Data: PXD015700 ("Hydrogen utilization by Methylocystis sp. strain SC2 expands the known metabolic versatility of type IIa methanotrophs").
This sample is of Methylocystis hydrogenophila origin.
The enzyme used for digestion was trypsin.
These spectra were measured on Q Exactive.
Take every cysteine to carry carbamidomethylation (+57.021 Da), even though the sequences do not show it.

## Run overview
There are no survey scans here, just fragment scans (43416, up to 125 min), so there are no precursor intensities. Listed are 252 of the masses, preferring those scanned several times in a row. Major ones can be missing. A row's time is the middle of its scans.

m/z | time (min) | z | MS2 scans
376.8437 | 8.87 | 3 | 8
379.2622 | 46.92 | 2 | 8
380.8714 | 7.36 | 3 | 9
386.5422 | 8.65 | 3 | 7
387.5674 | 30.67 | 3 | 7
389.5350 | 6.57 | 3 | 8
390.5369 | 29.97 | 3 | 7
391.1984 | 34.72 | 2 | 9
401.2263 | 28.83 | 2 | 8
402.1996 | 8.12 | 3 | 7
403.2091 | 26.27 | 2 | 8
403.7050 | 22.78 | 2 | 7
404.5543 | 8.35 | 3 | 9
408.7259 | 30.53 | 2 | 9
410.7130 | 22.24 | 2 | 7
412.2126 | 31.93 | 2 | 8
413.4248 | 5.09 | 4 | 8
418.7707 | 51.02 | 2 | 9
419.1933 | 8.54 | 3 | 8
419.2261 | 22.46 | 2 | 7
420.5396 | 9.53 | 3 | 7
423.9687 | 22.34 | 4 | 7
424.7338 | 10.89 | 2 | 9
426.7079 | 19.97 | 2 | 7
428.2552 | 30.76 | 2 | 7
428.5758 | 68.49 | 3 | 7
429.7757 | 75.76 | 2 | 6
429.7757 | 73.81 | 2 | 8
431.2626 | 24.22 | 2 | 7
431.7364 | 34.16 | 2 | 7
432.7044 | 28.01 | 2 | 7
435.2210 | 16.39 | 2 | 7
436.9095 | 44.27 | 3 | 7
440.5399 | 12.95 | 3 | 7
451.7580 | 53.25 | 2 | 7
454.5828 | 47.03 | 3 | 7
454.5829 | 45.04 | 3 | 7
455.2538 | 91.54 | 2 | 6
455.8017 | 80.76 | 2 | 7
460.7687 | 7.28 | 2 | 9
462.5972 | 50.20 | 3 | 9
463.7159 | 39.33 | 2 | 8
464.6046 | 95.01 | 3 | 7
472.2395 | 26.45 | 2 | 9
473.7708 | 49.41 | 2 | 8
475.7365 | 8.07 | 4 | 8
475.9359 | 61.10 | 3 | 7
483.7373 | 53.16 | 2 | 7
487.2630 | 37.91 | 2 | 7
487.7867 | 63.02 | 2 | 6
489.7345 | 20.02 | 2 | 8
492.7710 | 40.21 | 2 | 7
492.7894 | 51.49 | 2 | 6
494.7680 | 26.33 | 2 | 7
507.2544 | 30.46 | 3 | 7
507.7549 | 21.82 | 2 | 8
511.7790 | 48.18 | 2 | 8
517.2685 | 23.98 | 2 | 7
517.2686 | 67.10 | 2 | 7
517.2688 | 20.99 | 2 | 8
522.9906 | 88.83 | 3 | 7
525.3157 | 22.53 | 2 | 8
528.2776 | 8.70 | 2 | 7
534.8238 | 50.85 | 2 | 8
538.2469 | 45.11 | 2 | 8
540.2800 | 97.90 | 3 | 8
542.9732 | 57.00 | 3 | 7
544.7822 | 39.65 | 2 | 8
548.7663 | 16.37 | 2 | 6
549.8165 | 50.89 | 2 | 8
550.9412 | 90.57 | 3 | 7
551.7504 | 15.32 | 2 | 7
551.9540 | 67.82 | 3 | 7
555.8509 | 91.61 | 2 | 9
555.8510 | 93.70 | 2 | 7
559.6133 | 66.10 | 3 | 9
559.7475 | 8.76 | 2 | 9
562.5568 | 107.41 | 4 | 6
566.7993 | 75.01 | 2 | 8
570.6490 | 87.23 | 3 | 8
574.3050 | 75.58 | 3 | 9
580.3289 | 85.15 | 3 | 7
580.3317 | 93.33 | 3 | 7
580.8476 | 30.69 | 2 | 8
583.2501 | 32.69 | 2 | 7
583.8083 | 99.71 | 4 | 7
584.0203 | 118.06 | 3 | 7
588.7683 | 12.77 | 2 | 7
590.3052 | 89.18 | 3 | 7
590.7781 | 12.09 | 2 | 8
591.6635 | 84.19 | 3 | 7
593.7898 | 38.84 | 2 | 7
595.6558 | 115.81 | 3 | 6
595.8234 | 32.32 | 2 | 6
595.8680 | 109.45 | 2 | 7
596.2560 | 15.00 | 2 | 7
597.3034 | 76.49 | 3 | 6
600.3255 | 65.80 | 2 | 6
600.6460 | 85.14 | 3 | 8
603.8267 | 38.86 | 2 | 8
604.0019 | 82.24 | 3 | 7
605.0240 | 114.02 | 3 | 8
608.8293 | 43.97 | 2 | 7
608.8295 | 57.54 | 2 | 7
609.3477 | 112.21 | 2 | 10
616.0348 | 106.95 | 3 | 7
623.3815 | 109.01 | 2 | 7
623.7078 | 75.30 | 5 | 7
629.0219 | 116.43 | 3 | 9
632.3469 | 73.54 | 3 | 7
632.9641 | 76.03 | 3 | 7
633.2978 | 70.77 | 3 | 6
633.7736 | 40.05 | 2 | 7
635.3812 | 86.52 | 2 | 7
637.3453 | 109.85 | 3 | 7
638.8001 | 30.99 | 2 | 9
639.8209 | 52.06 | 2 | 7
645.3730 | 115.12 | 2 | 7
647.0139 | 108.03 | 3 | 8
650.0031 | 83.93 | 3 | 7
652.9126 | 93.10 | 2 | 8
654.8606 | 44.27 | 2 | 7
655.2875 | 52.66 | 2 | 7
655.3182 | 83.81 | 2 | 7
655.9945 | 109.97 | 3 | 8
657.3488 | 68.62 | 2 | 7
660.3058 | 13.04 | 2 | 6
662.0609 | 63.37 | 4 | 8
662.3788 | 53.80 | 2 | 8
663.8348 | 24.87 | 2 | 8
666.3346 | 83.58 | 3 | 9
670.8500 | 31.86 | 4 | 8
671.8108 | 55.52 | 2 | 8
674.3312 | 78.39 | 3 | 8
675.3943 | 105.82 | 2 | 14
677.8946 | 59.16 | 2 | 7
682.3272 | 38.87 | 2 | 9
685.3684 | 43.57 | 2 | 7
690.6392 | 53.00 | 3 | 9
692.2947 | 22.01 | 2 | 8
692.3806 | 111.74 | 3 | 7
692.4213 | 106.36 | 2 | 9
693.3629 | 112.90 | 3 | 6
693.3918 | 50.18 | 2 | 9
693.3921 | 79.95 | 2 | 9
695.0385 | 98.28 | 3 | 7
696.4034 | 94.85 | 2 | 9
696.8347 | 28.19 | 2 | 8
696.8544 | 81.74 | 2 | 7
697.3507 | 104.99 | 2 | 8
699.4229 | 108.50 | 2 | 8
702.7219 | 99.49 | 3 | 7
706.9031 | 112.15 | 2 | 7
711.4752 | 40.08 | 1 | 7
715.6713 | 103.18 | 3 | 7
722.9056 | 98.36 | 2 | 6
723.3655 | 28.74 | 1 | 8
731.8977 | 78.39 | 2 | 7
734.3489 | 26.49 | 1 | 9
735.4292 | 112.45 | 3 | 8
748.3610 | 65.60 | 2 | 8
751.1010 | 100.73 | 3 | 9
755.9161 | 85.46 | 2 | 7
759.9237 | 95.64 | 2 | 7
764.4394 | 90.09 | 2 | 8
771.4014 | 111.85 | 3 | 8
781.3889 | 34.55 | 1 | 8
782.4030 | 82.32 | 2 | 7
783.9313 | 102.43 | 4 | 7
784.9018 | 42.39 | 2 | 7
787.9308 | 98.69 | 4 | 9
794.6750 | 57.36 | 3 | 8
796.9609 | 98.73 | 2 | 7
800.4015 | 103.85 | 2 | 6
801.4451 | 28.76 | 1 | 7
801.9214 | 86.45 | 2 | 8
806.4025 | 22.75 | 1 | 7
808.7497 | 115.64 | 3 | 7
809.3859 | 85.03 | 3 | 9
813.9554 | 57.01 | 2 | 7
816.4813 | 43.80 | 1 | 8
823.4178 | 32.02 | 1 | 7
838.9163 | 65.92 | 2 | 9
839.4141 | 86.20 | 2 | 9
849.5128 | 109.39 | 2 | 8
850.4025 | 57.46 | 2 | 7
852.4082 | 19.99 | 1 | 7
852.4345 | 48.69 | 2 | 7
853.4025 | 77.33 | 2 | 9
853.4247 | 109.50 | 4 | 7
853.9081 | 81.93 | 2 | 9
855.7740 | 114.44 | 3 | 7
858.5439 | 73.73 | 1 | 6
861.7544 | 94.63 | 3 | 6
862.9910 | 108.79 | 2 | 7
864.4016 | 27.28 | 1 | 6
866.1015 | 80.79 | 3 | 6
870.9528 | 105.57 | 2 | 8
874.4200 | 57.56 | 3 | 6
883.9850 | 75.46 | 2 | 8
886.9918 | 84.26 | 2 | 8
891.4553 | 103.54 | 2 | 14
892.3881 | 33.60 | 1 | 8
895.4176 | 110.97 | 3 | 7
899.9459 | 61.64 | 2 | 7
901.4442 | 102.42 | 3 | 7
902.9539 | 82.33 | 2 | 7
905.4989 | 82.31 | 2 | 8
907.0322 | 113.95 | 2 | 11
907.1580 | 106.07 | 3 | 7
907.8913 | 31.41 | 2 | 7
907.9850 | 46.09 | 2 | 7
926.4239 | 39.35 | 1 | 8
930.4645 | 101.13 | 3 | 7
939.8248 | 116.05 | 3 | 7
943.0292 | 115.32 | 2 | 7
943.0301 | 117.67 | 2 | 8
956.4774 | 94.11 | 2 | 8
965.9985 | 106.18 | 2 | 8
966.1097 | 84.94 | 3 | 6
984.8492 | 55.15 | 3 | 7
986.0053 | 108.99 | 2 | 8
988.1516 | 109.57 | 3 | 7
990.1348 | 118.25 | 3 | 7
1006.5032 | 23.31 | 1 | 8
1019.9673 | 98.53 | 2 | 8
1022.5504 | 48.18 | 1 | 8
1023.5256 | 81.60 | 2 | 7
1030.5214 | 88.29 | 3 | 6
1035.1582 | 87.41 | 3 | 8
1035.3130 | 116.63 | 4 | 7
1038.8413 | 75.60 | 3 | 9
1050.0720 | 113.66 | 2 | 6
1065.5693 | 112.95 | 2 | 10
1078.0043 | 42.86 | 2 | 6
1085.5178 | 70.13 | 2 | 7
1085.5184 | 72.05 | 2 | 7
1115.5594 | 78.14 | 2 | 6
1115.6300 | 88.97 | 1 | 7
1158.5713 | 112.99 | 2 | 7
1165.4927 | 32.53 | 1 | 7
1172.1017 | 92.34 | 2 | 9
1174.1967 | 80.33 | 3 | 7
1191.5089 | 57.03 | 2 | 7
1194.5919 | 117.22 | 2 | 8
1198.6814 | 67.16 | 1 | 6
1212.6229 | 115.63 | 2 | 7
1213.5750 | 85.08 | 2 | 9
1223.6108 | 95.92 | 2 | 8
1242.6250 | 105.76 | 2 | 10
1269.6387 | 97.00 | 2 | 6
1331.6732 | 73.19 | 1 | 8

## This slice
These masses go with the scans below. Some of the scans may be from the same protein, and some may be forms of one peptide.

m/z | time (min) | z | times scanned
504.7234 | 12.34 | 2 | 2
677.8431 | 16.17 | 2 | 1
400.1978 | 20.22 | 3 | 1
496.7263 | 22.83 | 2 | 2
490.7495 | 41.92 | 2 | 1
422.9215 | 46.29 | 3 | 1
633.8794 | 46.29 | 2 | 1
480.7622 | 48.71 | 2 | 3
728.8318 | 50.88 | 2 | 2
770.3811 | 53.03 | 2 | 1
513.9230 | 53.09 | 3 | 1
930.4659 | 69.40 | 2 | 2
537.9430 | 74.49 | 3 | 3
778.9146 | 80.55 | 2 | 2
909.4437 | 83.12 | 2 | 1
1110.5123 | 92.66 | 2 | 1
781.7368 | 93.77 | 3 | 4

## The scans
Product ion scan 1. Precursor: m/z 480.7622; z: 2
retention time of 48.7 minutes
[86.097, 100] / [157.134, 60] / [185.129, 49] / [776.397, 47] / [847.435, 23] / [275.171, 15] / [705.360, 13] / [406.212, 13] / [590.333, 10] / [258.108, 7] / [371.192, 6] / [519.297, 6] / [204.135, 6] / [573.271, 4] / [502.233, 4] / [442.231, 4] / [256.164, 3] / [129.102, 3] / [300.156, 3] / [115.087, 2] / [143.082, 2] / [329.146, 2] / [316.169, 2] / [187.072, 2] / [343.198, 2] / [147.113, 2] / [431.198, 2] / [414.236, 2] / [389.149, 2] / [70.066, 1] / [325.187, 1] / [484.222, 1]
Best candidate: AALMDAIQK - 65%; or AALDMAIQK - 20%; or anything else - 15%
The peaks leave doubt about the order of one residue pair.
Ion assignments (top candidate): immonium L/I = 86.097; y2 = 275.171; y6 = 705.360; b6 = 573.271; b5 = 502.233; b3 = 256.164; y1-H2O = 129.102; DAI internal = 300.156; a2 = 115.087; b2 = 143.082; ALM internal = 316.169; y1 = 147.113; ALMD internal = 431.198; b5-H2O = 484.222

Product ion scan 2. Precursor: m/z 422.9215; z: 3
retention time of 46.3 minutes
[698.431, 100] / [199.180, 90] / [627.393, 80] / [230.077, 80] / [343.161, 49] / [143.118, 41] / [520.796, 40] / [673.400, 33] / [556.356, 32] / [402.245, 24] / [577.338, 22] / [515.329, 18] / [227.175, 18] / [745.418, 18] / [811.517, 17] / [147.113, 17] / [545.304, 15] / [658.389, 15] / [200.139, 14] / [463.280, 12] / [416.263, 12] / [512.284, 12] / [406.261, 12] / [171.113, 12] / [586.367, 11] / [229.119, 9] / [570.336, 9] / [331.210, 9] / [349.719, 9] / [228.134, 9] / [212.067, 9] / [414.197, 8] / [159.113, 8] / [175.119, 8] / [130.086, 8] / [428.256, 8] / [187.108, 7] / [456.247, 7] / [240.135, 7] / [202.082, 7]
Best candidate: LLDNLAAGRPVK - 99%
Ion assignments: y7 = 698.431; a2 = 199.180; y6 = 627.393; DN internal = 230.077; LDN internal = 343.161; y10²⁺ = 520.796; y5 = 556.356; y11²⁺ = 577.338; b2 = 227.175; y8 = 811.517; y1 = 147.113; NL-CO internal = 200.139; y9²⁺ = 463.280; y10-NH3²⁺ = 512.284; y8²⁺ = 406.261; LD internal = 229.119; y7²⁺ = 349.719; NL internal = 228.134; DNLA internal = 414.197; y1-NH3 = 130.086; b4 = 456.247; DN-CO internal = 202.082

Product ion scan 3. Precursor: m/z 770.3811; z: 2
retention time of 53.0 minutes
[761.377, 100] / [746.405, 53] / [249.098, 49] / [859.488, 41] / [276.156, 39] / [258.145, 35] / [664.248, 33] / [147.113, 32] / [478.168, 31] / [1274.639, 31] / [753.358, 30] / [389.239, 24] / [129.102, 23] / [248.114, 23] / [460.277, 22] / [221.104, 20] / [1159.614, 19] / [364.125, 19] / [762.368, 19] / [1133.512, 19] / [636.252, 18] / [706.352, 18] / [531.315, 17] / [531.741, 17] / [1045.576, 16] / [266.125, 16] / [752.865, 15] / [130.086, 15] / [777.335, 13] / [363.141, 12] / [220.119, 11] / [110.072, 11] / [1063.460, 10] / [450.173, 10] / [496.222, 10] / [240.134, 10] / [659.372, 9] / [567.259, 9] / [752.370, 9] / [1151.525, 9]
Best candidate: QHDNWLSQAAIEK - 99%
Ion assignments: p-H2O²⁺ = 761.377; y7 = 746.405; b2-NH3 = 249.098; y8 = 859.488; y2 = 276.156; y2-H2O = 258.145; b5-NH3 = 664.248; y1 = 147.113; b4-NH3 = 478.168; y11 = 1274.639; y3 = 389.239; y1-H2O = 129.102; b2-H2O = 248.114; y4 = 460.277; y10 = 1159.614; b3-NH3 = 364.125; b10-H2O = 1133.512; y12²⁺ = 706.352; y5 = 531.315; b9-H2O²⁺ = 531.741; y9 = 1045.576; b2 = 266.125; y1-NH3 = 130.086; b6-NH3 = 777.335; b3-H2O = 363.141; immonium H = 110.072; b9-NH3 = 1063.460; b8-H2O²⁺ = 496.222; y6 = 659.372; b10-H2O²⁺ = 567.259; b10 = 1151.525

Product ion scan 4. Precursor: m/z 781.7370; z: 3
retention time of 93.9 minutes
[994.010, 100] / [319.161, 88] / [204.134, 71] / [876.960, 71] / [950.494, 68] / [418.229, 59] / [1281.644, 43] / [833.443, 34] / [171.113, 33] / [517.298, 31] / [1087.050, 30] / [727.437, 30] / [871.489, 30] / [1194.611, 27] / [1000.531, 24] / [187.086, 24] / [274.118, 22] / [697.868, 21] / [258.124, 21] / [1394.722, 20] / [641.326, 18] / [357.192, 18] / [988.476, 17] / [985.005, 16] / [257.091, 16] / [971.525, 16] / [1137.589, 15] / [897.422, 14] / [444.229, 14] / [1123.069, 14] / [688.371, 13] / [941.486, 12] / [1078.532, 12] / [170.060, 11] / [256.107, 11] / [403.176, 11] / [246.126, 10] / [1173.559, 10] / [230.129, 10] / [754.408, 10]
Best candidate: unknown

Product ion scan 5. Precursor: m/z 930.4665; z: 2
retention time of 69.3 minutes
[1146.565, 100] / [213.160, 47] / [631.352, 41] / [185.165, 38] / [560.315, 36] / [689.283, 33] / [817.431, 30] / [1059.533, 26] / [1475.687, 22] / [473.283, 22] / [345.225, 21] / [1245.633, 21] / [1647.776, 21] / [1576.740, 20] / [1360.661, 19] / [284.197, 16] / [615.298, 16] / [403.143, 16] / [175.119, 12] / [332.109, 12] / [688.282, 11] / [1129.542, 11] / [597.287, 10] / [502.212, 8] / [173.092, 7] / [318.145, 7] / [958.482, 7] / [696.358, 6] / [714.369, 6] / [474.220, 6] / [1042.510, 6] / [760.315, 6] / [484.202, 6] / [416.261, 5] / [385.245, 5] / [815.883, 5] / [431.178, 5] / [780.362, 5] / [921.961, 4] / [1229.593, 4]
Best candidate: unidentified

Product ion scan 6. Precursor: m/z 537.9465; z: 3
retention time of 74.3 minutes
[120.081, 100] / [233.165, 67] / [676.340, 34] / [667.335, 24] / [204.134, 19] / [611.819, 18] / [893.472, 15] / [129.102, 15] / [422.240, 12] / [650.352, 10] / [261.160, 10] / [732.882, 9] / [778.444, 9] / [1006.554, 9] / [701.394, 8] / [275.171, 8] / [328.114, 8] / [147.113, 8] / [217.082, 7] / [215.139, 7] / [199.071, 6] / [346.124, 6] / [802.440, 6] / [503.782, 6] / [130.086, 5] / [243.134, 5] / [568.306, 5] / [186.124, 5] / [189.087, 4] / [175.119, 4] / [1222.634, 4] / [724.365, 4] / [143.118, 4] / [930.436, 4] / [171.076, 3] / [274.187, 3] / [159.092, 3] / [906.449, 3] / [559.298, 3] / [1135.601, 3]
Best candidate: FIESELDKIDFAGK - 99%
Ion assignments: immonium F = 120.081; a2 = 233.165; y12²⁺ = 676.340; y12-H2O²⁺ = 667.335; y2 = 204.134; y11²⁺ = 611.819; y8 = 893.472; y1-H2O = 129.102; y4 = 422.240; y6 = 650.352; b2 = 261.160; y13²⁺ = 732.882; y7 = 778.444; y9 = 1006.554; y3 = 275.171; ESE-H2O internal = 328.114; y1 = 147.113; ES internal = 217.082; IE-CO internal = 215.139; ES-H2O internal = 199.071; ESE internal = 346.124; y9²⁺ = 503.782; y1-NH3 = 130.086; IE internal = 243.134; y10²⁺ = 568.306; y2-H2O = 186.124; ES-CO internal = 189.087; y11 = 1222.634; b13-H2O²⁺ = 724.365; y10-H2O²⁺ = 559.298; y10 = 1135.601

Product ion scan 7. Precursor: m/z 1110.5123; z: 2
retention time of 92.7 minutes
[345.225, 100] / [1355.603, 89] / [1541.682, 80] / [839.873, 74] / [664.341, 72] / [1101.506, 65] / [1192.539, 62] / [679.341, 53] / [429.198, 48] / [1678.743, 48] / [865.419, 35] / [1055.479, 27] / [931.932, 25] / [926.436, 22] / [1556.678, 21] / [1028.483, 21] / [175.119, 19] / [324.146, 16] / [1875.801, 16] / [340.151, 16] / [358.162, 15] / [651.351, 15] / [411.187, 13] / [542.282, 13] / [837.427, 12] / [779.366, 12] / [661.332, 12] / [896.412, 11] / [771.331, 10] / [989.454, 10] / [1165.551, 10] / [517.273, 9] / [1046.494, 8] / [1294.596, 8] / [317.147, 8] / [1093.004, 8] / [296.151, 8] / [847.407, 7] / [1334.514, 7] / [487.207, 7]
Best candidate: EIDAIHWYHEFDFGN[+0.9840]GLR - 99%
Ion assignments: y3 = 345.225; y11 = 1355.603; y12 = 1541.682; y13²⁺ = 839.873; y6 = 664.341; p-H2O²⁺ = 1101.506; y10 = 1192.539; b6 = 679.341; b4 = 429.198; y13 = 1678.743; b7 = 865.419; y9 = 1055.479; y15²⁺ = 931.932; y8 = 926.436; b12 = 1556.678; b8 = 1028.483; y1 = 175.119; HW internal = 324.146; b15 = 1875.801; b3-H2O = 340.151; b3 = 358.162; a6 = 651.351; b4-H2O = 411.187; b5 = 542.282; a7 = 837.427; y7 = 779.366; b6-H2O = 661.332; y14²⁺ = 896.412; y16²⁺ = 989.454; b9 = 1165.551; y5 = 517.273; b10 = 1294.596; HW-CO internal = 296.151; b7-H2O = 847.407; HWY internal = 487.207

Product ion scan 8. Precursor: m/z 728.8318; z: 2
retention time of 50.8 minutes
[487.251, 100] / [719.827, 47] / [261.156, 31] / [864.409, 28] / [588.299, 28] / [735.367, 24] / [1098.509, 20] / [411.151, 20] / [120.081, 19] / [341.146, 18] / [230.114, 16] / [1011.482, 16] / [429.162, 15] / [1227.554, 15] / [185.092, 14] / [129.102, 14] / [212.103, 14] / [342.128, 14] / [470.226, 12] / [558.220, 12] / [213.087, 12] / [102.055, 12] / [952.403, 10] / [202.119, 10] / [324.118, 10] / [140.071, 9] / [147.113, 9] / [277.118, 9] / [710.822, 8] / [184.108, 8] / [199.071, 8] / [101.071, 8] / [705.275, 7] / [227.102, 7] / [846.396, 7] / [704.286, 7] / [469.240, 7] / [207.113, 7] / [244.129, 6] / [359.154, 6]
Best candidate: QTESFEFTPENK - 99%
Ion assignments: y4 = 487.251; p-H2O²⁺ = 719.827; y2 = 261.156; y7 = 864.409; y5 = 588.299; y6 = 735.367; y9 = 1098.509; immonium F = 120.081; b3-H2O = 341.146; b2 = 230.114; y8 = 1011.482; b4-NH3 = 429.162; y10 = 1227.554; y1-H2O = 129.102; b2-H2O = 212.103; b3-NH3 = 342.128; y4-NH3 = 470.226; b2-NH3 = 213.087; immonium E = 102.055; b8-H2O = 952.403; a2 = 202.119; y1 = 147.113; FE internal = 277.118; a1 = 101.071; b6-NH3 = 705.275; PE internal = 227.102; y7-H2O = 846.396; b6-H2O = 704.286; y4-H2O = 469.240; y2-NH3 = 244.129; b3 = 359.154

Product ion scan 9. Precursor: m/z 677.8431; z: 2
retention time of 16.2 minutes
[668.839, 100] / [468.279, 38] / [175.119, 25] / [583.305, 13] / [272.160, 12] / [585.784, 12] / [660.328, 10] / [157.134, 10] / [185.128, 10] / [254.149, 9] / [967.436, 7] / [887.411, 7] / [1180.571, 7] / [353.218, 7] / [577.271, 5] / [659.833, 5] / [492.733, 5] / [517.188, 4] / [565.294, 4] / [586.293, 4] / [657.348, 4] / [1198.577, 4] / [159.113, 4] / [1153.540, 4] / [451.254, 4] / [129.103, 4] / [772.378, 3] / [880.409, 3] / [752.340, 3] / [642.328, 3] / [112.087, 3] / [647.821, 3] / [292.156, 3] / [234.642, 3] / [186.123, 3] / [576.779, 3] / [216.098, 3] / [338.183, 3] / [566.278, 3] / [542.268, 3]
Best candidate: ALSVSQADDHRR - 99%
Ion assignments: p-H2O²⁺ = 668.839; y3 = 468.279; y1 = 175.119; y4 = 583.305; b3 = 272.160; y10²⁺ = 585.784; a2 = 157.134; b2 = 185.128; b3-H2O = 254.149; y8-NH3 = 967.436; b9 = 887.411; b11 = 1180.571; b4-H2O = 353.218; y10-NH3²⁺ = 577.271; y8²⁺ = 492.733; y4-H2O = 565.294; y10-NH3 = 1153.540; y3-NH3 = 451.254; b8 = 772.378; y7-NH3 = 880.409; y6-NH3 = 752.340; y11²⁺ = 642.328; immonium R-NH3 = 112.087; y10-H2O²⁺ = 576.779; SQ internal = 216.098; y4-NH3 = 566.278; y9²⁺ = 542.268

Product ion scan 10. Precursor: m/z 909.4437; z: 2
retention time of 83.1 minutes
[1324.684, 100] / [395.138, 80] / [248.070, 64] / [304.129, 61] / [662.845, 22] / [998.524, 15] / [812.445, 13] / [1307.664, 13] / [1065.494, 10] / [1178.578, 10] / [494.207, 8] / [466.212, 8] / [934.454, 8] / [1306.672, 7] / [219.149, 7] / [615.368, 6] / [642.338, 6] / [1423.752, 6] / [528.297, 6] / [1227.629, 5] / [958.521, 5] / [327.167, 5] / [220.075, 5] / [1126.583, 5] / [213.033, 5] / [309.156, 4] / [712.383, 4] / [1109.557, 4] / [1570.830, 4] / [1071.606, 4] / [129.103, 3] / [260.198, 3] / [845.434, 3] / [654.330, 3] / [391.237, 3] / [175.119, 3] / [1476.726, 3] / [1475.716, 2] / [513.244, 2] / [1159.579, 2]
Best candidate: SCFVPTQWGLNHMLK - 99%
Ion assignments: y11 = 1324.684; b3 = 395.138; b2 = 248.070; y11²⁺ = 662.845; y8 = 998.524; y7 = 812.445; y11-NH3 = 1307.664; b4 = 494.207; a4 = 466.212; y11-H2O = 1306.672; y5 = 642.338; y12 = 1423.752; y4 = 528.297; y10 = 1227.629; PTQ internal = 327.167; a2 = 220.075; y9 = 1126.583; PTQ-H2O internal = 309.156; y12²⁺ = 712.383; y9-NH3 = 1109.557; y13 = 1570.830; y1-H2O = 129.103; y2 = 260.198; y11-NH3²⁺ = 654.330; y3 = 391.237; PTQW internal = 513.244

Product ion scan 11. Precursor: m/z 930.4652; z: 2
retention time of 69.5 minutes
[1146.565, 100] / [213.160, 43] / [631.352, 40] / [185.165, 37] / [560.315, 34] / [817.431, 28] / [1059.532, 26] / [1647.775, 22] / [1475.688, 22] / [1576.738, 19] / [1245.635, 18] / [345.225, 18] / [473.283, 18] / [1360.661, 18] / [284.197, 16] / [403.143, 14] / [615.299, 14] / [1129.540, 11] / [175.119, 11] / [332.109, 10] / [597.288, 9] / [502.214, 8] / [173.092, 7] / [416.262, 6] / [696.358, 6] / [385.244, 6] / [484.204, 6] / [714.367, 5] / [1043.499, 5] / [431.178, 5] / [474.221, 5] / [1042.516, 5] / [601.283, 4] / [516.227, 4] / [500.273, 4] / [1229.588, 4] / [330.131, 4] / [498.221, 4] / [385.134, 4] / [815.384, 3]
Best candidate: no confident match

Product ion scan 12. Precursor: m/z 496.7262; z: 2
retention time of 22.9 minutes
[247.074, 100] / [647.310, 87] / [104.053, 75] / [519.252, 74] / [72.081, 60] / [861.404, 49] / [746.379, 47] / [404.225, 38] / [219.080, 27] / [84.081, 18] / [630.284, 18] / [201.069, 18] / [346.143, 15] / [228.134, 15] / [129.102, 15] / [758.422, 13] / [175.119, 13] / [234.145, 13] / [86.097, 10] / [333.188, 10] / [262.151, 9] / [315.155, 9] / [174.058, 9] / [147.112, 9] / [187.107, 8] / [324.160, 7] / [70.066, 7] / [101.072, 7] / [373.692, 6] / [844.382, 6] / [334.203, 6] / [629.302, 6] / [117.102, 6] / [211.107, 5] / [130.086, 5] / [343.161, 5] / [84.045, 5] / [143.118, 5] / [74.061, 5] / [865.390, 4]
Best candidate: MDVQDAASR - 99%
Ion assignments: b2 = 247.074; y6 = 647.310; immonium M = 104.053; y5 = 519.252; immonium V = 72.081; y8 = 861.404; y7 = 746.379; y4 = 404.225; a2 = 219.080; y6-NH3 = 630.284; b3 = 346.143; VQ internal = 228.134; y1 = 175.119; y3 = 333.188; y2 = 262.151; y6-H2O²⁺ = 315.155; y6²⁺ = 324.160; immonium Q = 101.072; y7²⁺ = 373.692; y8-NH3 = 844.382; y6-H2O = 629.302; DVQ internal = 343.161; immonium Q-NH3 = 84.045

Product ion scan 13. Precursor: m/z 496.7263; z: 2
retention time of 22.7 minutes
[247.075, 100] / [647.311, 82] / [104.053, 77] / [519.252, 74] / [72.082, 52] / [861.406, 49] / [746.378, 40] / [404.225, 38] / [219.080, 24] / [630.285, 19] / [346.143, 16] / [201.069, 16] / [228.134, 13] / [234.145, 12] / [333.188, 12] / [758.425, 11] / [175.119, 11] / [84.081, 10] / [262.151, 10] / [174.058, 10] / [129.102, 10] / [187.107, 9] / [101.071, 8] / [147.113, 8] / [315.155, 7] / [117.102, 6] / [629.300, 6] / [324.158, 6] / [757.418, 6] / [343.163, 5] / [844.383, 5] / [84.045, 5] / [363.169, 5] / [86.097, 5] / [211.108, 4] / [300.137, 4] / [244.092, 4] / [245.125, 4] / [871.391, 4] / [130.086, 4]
The same precursor as scan 12 and at about the same time. The peaks in common include that scan's y2, y3, y4, y5, y6, y6²⁺, y7 and y8.
Best candidate: MDVQDAASR - 99%
Ion assignments: b2 = 247.075; y6 = 647.311; immonium M = 104.053; y5 = 519.252; immonium V = 72.082; y8 = 861.406; y7 = 746.378; y4 = 404.225; a2 = 219.080; y6-NH3 = 630.285; b3 = 346.143; VQ internal = 228.134; y3 = 333.188; y1 = 175.119; y2 = 262.151; immonium Q = 101.071; y6-H2O²⁺ = 315.155; y6-H2O = 629.300; y6²⁺ = 324.158; DVQ internal = 343.163; y8-NH3 = 844.383; immonium Q-NH3 = 84.045; QD internal = 244.092; y2-NH3 = 245.125

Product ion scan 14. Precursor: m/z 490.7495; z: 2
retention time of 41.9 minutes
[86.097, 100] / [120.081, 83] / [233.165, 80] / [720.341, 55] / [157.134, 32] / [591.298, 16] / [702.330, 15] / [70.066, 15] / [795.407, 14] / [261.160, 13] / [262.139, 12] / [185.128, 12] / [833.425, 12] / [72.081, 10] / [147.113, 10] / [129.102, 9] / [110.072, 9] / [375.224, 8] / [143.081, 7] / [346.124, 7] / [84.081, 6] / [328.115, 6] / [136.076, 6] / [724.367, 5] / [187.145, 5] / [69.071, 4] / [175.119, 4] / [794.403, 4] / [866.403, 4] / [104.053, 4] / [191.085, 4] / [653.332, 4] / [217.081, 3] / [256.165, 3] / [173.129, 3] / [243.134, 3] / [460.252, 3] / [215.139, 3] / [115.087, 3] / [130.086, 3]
Compared with scan 6, this peptide measures about 631.33 Da lighter. Recurring here: that scan's b2 and y1. Moved by the same mass: scan 6's y8 to 262.139 (y2 here), y9 to 375.224 (y3 here), y11 to 591.298 (y5 here).
Best candidate: FIESELDK - 99%
Ion assignments: immonium L/I = 86.097; immonium F = 120.081; a2 = 233.165; y6 = 720.341; y5 = 591.298; y6-H2O = 702.330; b2 = 261.160; y2 = 262.139; y7 = 833.425; y1 = 147.113; y1-H2O = 129.102; y3 = 375.224; ESE internal = 346.124; immonium K-NH3 = 84.081; ESE-H2O internal = 328.115; ES internal = 217.081; IE internal = 243.134; IE-CO internal = 215.139; y1-NH3 = 130.086

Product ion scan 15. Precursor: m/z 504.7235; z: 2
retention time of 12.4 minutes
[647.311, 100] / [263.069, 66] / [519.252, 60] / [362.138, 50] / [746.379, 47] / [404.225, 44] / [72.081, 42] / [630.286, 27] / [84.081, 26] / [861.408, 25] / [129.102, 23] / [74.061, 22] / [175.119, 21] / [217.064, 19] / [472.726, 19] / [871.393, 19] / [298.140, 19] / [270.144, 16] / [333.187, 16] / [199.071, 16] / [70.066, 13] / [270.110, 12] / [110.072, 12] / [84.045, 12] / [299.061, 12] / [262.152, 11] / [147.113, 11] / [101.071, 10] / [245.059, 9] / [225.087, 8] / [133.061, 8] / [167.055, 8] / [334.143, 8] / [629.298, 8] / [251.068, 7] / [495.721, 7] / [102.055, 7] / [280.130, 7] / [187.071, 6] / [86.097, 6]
Against scan 13, this peptide measures about 15.99 Da heavier. Shared peaks include scan 13's y1, y2, y3, y4, y5, y6, y7 and y8. Shifted by that mass: that scan's b2 to 263.069, b3 to 362.138.
Best candidate: M[+15.9949]DVQDAASR - 99%
Ion assignments: y6 = 647.311; b2 = 263.069; y5 = 519.252; b3 = 362.138; y7 = 746.379; y4 = 404.225; immonium V = 72.081; y6-NH3 = 630.286; y8 = 861.408; y1 = 175.119; p-CH4SO²⁺ = 472.726; b3-CH4SO = 298.140; y3 = 333.187; b2-CH4SO = 199.071; immonium Q-NH3 = 84.045; y2 = 262.152; immonium Q = 101.071; b2-H2O = 245.059; a3 = 334.143; y6-H2O = 629.298; p-H2O²⁺ = 495.721; DA internal = 187.071

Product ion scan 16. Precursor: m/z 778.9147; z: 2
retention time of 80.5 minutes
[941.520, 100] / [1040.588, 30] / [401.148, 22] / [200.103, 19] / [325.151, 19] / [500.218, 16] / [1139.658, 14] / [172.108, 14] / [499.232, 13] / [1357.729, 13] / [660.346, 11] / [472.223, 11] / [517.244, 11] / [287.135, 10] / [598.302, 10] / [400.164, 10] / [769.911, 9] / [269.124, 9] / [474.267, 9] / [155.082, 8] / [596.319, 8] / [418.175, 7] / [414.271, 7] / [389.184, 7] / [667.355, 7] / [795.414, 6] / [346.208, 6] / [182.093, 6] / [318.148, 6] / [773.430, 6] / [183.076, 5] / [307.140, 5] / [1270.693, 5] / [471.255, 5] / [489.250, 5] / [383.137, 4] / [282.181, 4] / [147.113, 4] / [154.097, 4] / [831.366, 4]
Best candidate: QASMVVPALWQAQK - 99%
Ion assignments: y8 = 941.520; y9 = 1040.588; b4-NH3 = 401.148; b2 = 200.103; b5-NH3 = 500.218; y10 = 1139.658; a2 = 172.108; b5-H2O = 499.232; y12 = 1357.729; y5 = 660.346; b5 = 517.244; b3 = 287.135; b6-H2O = 598.302; b4-H2O = 400.164; p-H2O²⁺ = 769.911; b3-H2O = 269.124; y4 = 474.267; PALWQ internal = 596.319; b4 = 418.175; ASMV internal = 389.184; PALWQA internal = 667.355; y3 = 346.208; b2-H2O = 182.093; SMV internal = 318.148; y6 = 773.430; b2-NH3 = 183.076; y11 = 1270.693; a5 = 489.250; PAL internal = 282.181; y1 = 147.113

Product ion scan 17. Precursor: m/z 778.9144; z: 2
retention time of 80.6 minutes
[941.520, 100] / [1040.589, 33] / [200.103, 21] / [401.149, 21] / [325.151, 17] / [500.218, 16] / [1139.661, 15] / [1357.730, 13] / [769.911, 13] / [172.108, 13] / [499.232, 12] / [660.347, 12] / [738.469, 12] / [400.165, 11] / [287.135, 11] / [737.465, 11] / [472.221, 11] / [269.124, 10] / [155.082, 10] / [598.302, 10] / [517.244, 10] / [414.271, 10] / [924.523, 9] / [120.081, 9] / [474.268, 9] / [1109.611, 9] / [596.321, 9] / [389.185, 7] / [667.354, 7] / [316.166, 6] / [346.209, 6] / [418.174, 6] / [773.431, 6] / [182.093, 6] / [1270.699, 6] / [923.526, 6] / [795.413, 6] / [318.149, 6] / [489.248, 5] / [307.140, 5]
The same precursor as scan 16 and at about the same time. The peaks in common include scan 16's y4, y5, y6, y8, y9, y10, y11 and y12.
Best candidate: QASMVVPALWQAQK - 99%
Ion assignments: y8 = 941.520; y9 = 1040.589; b2 = 200.103; b4-NH3 = 401.149; b5-NH3 = 500.218; y10 = 1139.661; y12 = 1357.730; p-H2O²⁺ = 769.911; a2 = 172.108; b5-H2O = 499.232; y5 = 660.347; b4-H2O = 400.165; b3 = 287.135; b3-H2O = 269.124; b6-H2O = 598.302; b5 = 517.244; y4 = 474.268; PALWQ internal = 596.321; ASMV internal = 389.185; PALWQA internal = 667.354; y3 = 346.209; b4 = 418.174; y6 = 773.431; b2-H2O = 182.093; y11 = 1270.699; SMV internal = 318.149; a5 = 489.248

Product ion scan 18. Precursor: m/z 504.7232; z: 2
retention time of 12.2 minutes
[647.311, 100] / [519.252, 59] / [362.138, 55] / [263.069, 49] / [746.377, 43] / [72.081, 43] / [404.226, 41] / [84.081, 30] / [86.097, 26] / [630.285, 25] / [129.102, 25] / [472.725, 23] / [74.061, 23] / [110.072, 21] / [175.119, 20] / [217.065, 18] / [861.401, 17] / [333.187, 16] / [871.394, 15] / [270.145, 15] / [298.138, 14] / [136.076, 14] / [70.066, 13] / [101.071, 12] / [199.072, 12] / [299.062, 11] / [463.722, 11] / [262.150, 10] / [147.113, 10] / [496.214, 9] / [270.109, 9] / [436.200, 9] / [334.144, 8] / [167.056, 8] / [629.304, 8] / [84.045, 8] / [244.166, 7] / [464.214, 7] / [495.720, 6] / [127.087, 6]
The same precursor as scan 15 and at about the same time. Shared peaks include scan 15's y1, y2, y3, y4, y5, y6, y7 and y8.
Best candidate: M[+15.9949]DVQDAASR - 99%
Ion assignments: y6 = 647.311; y5 = 519.252; b3 = 362.138; b2 = 263.069; y7 = 746.377; immonium V = 72.081; y4 = 404.226; y6-NH3 = 630.285; p-CH4SO²⁺ = 472.725; y1 = 175.119; y8 = 861.401; y3 = 333.187; b3-CH4SO = 298.138; immonium Q = 101.071; b2-CH4SO = 199.072; y2 = 262.150; p-NH3²⁺ = 496.214; a3 = 334.144; y6-H2O = 629.304; immonium Q-NH3 = 84.045; p-H2O²⁺ = 495.720

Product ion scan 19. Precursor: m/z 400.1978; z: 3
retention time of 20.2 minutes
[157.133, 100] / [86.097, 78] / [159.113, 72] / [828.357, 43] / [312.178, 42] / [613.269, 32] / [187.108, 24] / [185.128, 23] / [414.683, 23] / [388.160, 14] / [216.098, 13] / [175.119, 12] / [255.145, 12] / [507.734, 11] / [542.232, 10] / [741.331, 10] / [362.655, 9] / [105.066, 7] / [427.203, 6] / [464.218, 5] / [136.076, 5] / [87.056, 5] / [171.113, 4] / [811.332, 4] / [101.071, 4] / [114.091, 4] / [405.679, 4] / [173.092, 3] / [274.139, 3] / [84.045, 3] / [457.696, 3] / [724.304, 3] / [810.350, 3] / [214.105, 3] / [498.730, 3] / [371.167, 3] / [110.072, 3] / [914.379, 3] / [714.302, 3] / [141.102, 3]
Relative to scan 9, the neutral mass is about 156.10 Da lighter. Recurring here: that scan's b2 and y1. Moved by the same mass, divided by the ion's charge: that scan's y3 to 312.178 (y2 here), y4 to 427.203 (y3 here), y8²⁺ to 414.683 (y7²⁺ here), y9²⁺ to 464.218 (y8²⁺ here), y10²⁺ to 507.734 (y9²⁺ here).
Best candidate: ALSVSQADDHR - 99%
Ion assignments: a2 = 157.133; immonium L/I = 86.097; SV-CO internal = 159.113; y7 = 828.357; y2 = 312.178; y5 = 613.269; SV internal = 187.108; b2 = 185.128; y7²⁺ = 414.683; SQ internal = 216.098; y1 = 175.119; y9²⁺ = 507.734; y4 = 542.232; y6 = 741.331; y6-NH3²⁺ = 362.655; y3 = 427.203; y8²⁺ = 464.218; y7-NH3 = 811.332; immonium Q = 101.071; y7-H2O²⁺ = 405.679; SVS internal = 274.139; immonium Q-NH3 = 84.045; y6-NH3 = 724.304; y7-H2O = 810.350; y3²⁺ = 214.105; y9-H2O²⁺ = 498.730; y6²⁺ = 371.167; immonium H = 110.072

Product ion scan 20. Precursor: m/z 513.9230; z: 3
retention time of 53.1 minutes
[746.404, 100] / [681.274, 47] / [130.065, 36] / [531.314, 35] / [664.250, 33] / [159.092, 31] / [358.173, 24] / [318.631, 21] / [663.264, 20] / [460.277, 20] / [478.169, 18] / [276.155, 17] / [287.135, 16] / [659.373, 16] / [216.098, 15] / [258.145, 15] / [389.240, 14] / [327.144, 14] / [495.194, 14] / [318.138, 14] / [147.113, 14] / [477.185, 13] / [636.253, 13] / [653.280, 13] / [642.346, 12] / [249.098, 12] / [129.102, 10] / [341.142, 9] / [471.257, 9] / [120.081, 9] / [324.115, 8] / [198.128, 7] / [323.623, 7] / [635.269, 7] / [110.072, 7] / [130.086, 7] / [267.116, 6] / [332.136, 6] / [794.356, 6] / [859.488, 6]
The same neutral mass as scan 3, in a different charge state and at about the same time. Shared peaks include scan 3's y1, y2, y3, y4, y5, y6, y7 and y8.
Best candidate: QHDNWLSQAAIEK - 99%
Ion assignments: y7 = 746.404; b5 = 681.274; y5 = 531.314; b5-NH3 = 664.250; immonium W = 159.092; SQAA internal = 358.173; b5-H2O = 663.264; y4 = 460.277; b4-NH3 = 478.169; y2 = 276.155; SQA internal = 287.135; y6 = 659.373; SQ internal = 216.098; y2-H2O = 258.145; y3 = 389.240; b4 = 495.194; y1 = 147.113; b4-H2O = 477.185; a5 = 653.280; y6-NH3 = 642.346; b2-NH3 = 249.098; y1-H2O = 129.102; b5²⁺ = 341.142; immonium H = 110.072; y1-NH3 = 130.086; b5-H2O²⁺ = 332.136; b6 = 794.356; y8 = 859.488

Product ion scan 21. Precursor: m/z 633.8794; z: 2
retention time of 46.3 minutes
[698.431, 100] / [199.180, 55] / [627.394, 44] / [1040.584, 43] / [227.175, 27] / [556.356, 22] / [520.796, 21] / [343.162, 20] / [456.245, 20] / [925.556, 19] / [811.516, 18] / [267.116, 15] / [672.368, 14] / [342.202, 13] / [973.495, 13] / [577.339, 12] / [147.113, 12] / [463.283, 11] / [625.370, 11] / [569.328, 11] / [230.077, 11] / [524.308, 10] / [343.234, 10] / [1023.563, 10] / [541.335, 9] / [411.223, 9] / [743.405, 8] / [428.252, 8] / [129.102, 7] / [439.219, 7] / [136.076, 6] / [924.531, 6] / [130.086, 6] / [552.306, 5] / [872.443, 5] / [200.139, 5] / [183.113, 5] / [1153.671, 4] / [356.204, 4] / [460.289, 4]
The same neutral mass as scan 2, in a different charge state and at about the same time. The peaks in common include scan 2's y1, y5, y6, y7, y8, y9²⁺, y10²⁺ and y11²⁺.
Best candidate: LLDNLAAGRPVK - 99%
Ion assignments: y7 = 698.431; a2 = 199.180; y6 = 627.394; y10 = 1040.584; b2 = 227.175; y5 = 556.356; y10²⁺ = 520.796; LDN internal = 343.162; b4 = 456.245; y9 = 925.556; y8 = 811.516; b3 = 342.202; y11²⁺ = 577.339; y1 = 147.113; y9²⁺ = 463.283; p-NH3²⁺ = 625.370; b5 = 569.328; DN internal = 230.077; y3 = 343.234; y10-NH3 = 1023.563; a5 = 541.335; a4 = 428.252; y1-H2O = 129.102; b4-NH3 = 439.219; b9 = 924.531; y1-NH3 = 130.086; b5-NH3 = 552.306; y11 = 1153.671; AAGR internal = 356.204

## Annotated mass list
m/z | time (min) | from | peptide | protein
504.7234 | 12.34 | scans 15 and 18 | M[+15.9949]DVQDAASR | DUF1698 domain-containing protein (A0A3G8M478)
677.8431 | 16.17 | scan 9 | ALSVSQADDHRR | DUF1698 domain-containing protein (A0A3G8M478)
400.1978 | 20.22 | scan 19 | ALSVSQADDHR | DUF1698 domain-containing protein (A0A3G8M478)
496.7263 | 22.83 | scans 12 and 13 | MDVQDAASR | DUF1698 domain-containing protein (A0A3G8M478)
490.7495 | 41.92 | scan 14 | FIESELDK | DUF1698 domain-containing protein (A0A3G8M478)
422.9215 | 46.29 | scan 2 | LLDNLAAGRPVK | nuoE
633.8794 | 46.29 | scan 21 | LLDNLAAGRPVK | nuoE
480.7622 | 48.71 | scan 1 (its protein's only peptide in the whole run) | AALMDAIQK (uncertain) | Acid stress chaperone HdeB (A0A9W6GX49), if the peptide is right (rests on one peptide)
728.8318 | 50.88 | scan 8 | QTESFEFTPENK | nuoE
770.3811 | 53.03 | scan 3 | QHDNWLSQAAIEK | nuoE
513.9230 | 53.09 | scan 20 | QHDNWLSQAAIEK | nuoE
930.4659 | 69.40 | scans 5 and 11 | unlabelled | -
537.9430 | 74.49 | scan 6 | FIESELDKIDFAGK | DUF1698 domain-containing protein (A0A3G8M478)
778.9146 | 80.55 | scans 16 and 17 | QASMVVPALWQAQK | nuoE
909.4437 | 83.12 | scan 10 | SCFVPTQWGLNHMLK | DUF1698 domain-containing protein (A0A3G8M478)
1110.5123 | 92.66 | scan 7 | EIDAIHWYHEFDFGN[+0.9840]GLR | DUF1698 domain-containing protein (A0A3G8M478)
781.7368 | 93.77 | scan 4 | unlabelled | -

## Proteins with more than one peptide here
- Scans 2, 3, 8, 16, 17, 20 and 21: 4 peptides of NADH-quinone oxidoreductase subunit NuoE (nuoE, A0ABX6EIK2, Methylocystis rosea). These scans cover residues 10-21, 36-62 and 165-176 of its 204 residues.
- Scans 6, 7, 9, 10, 12, 13, 14, 15, 18 and 19: 7 peptides of DUF1698 domain-containing protein (EHO51_02735, A0A3G8M478, Methylocystis rosea). These scans cover residues 1-9, 15-44, 48-61 and 187-201 of its 279 residues.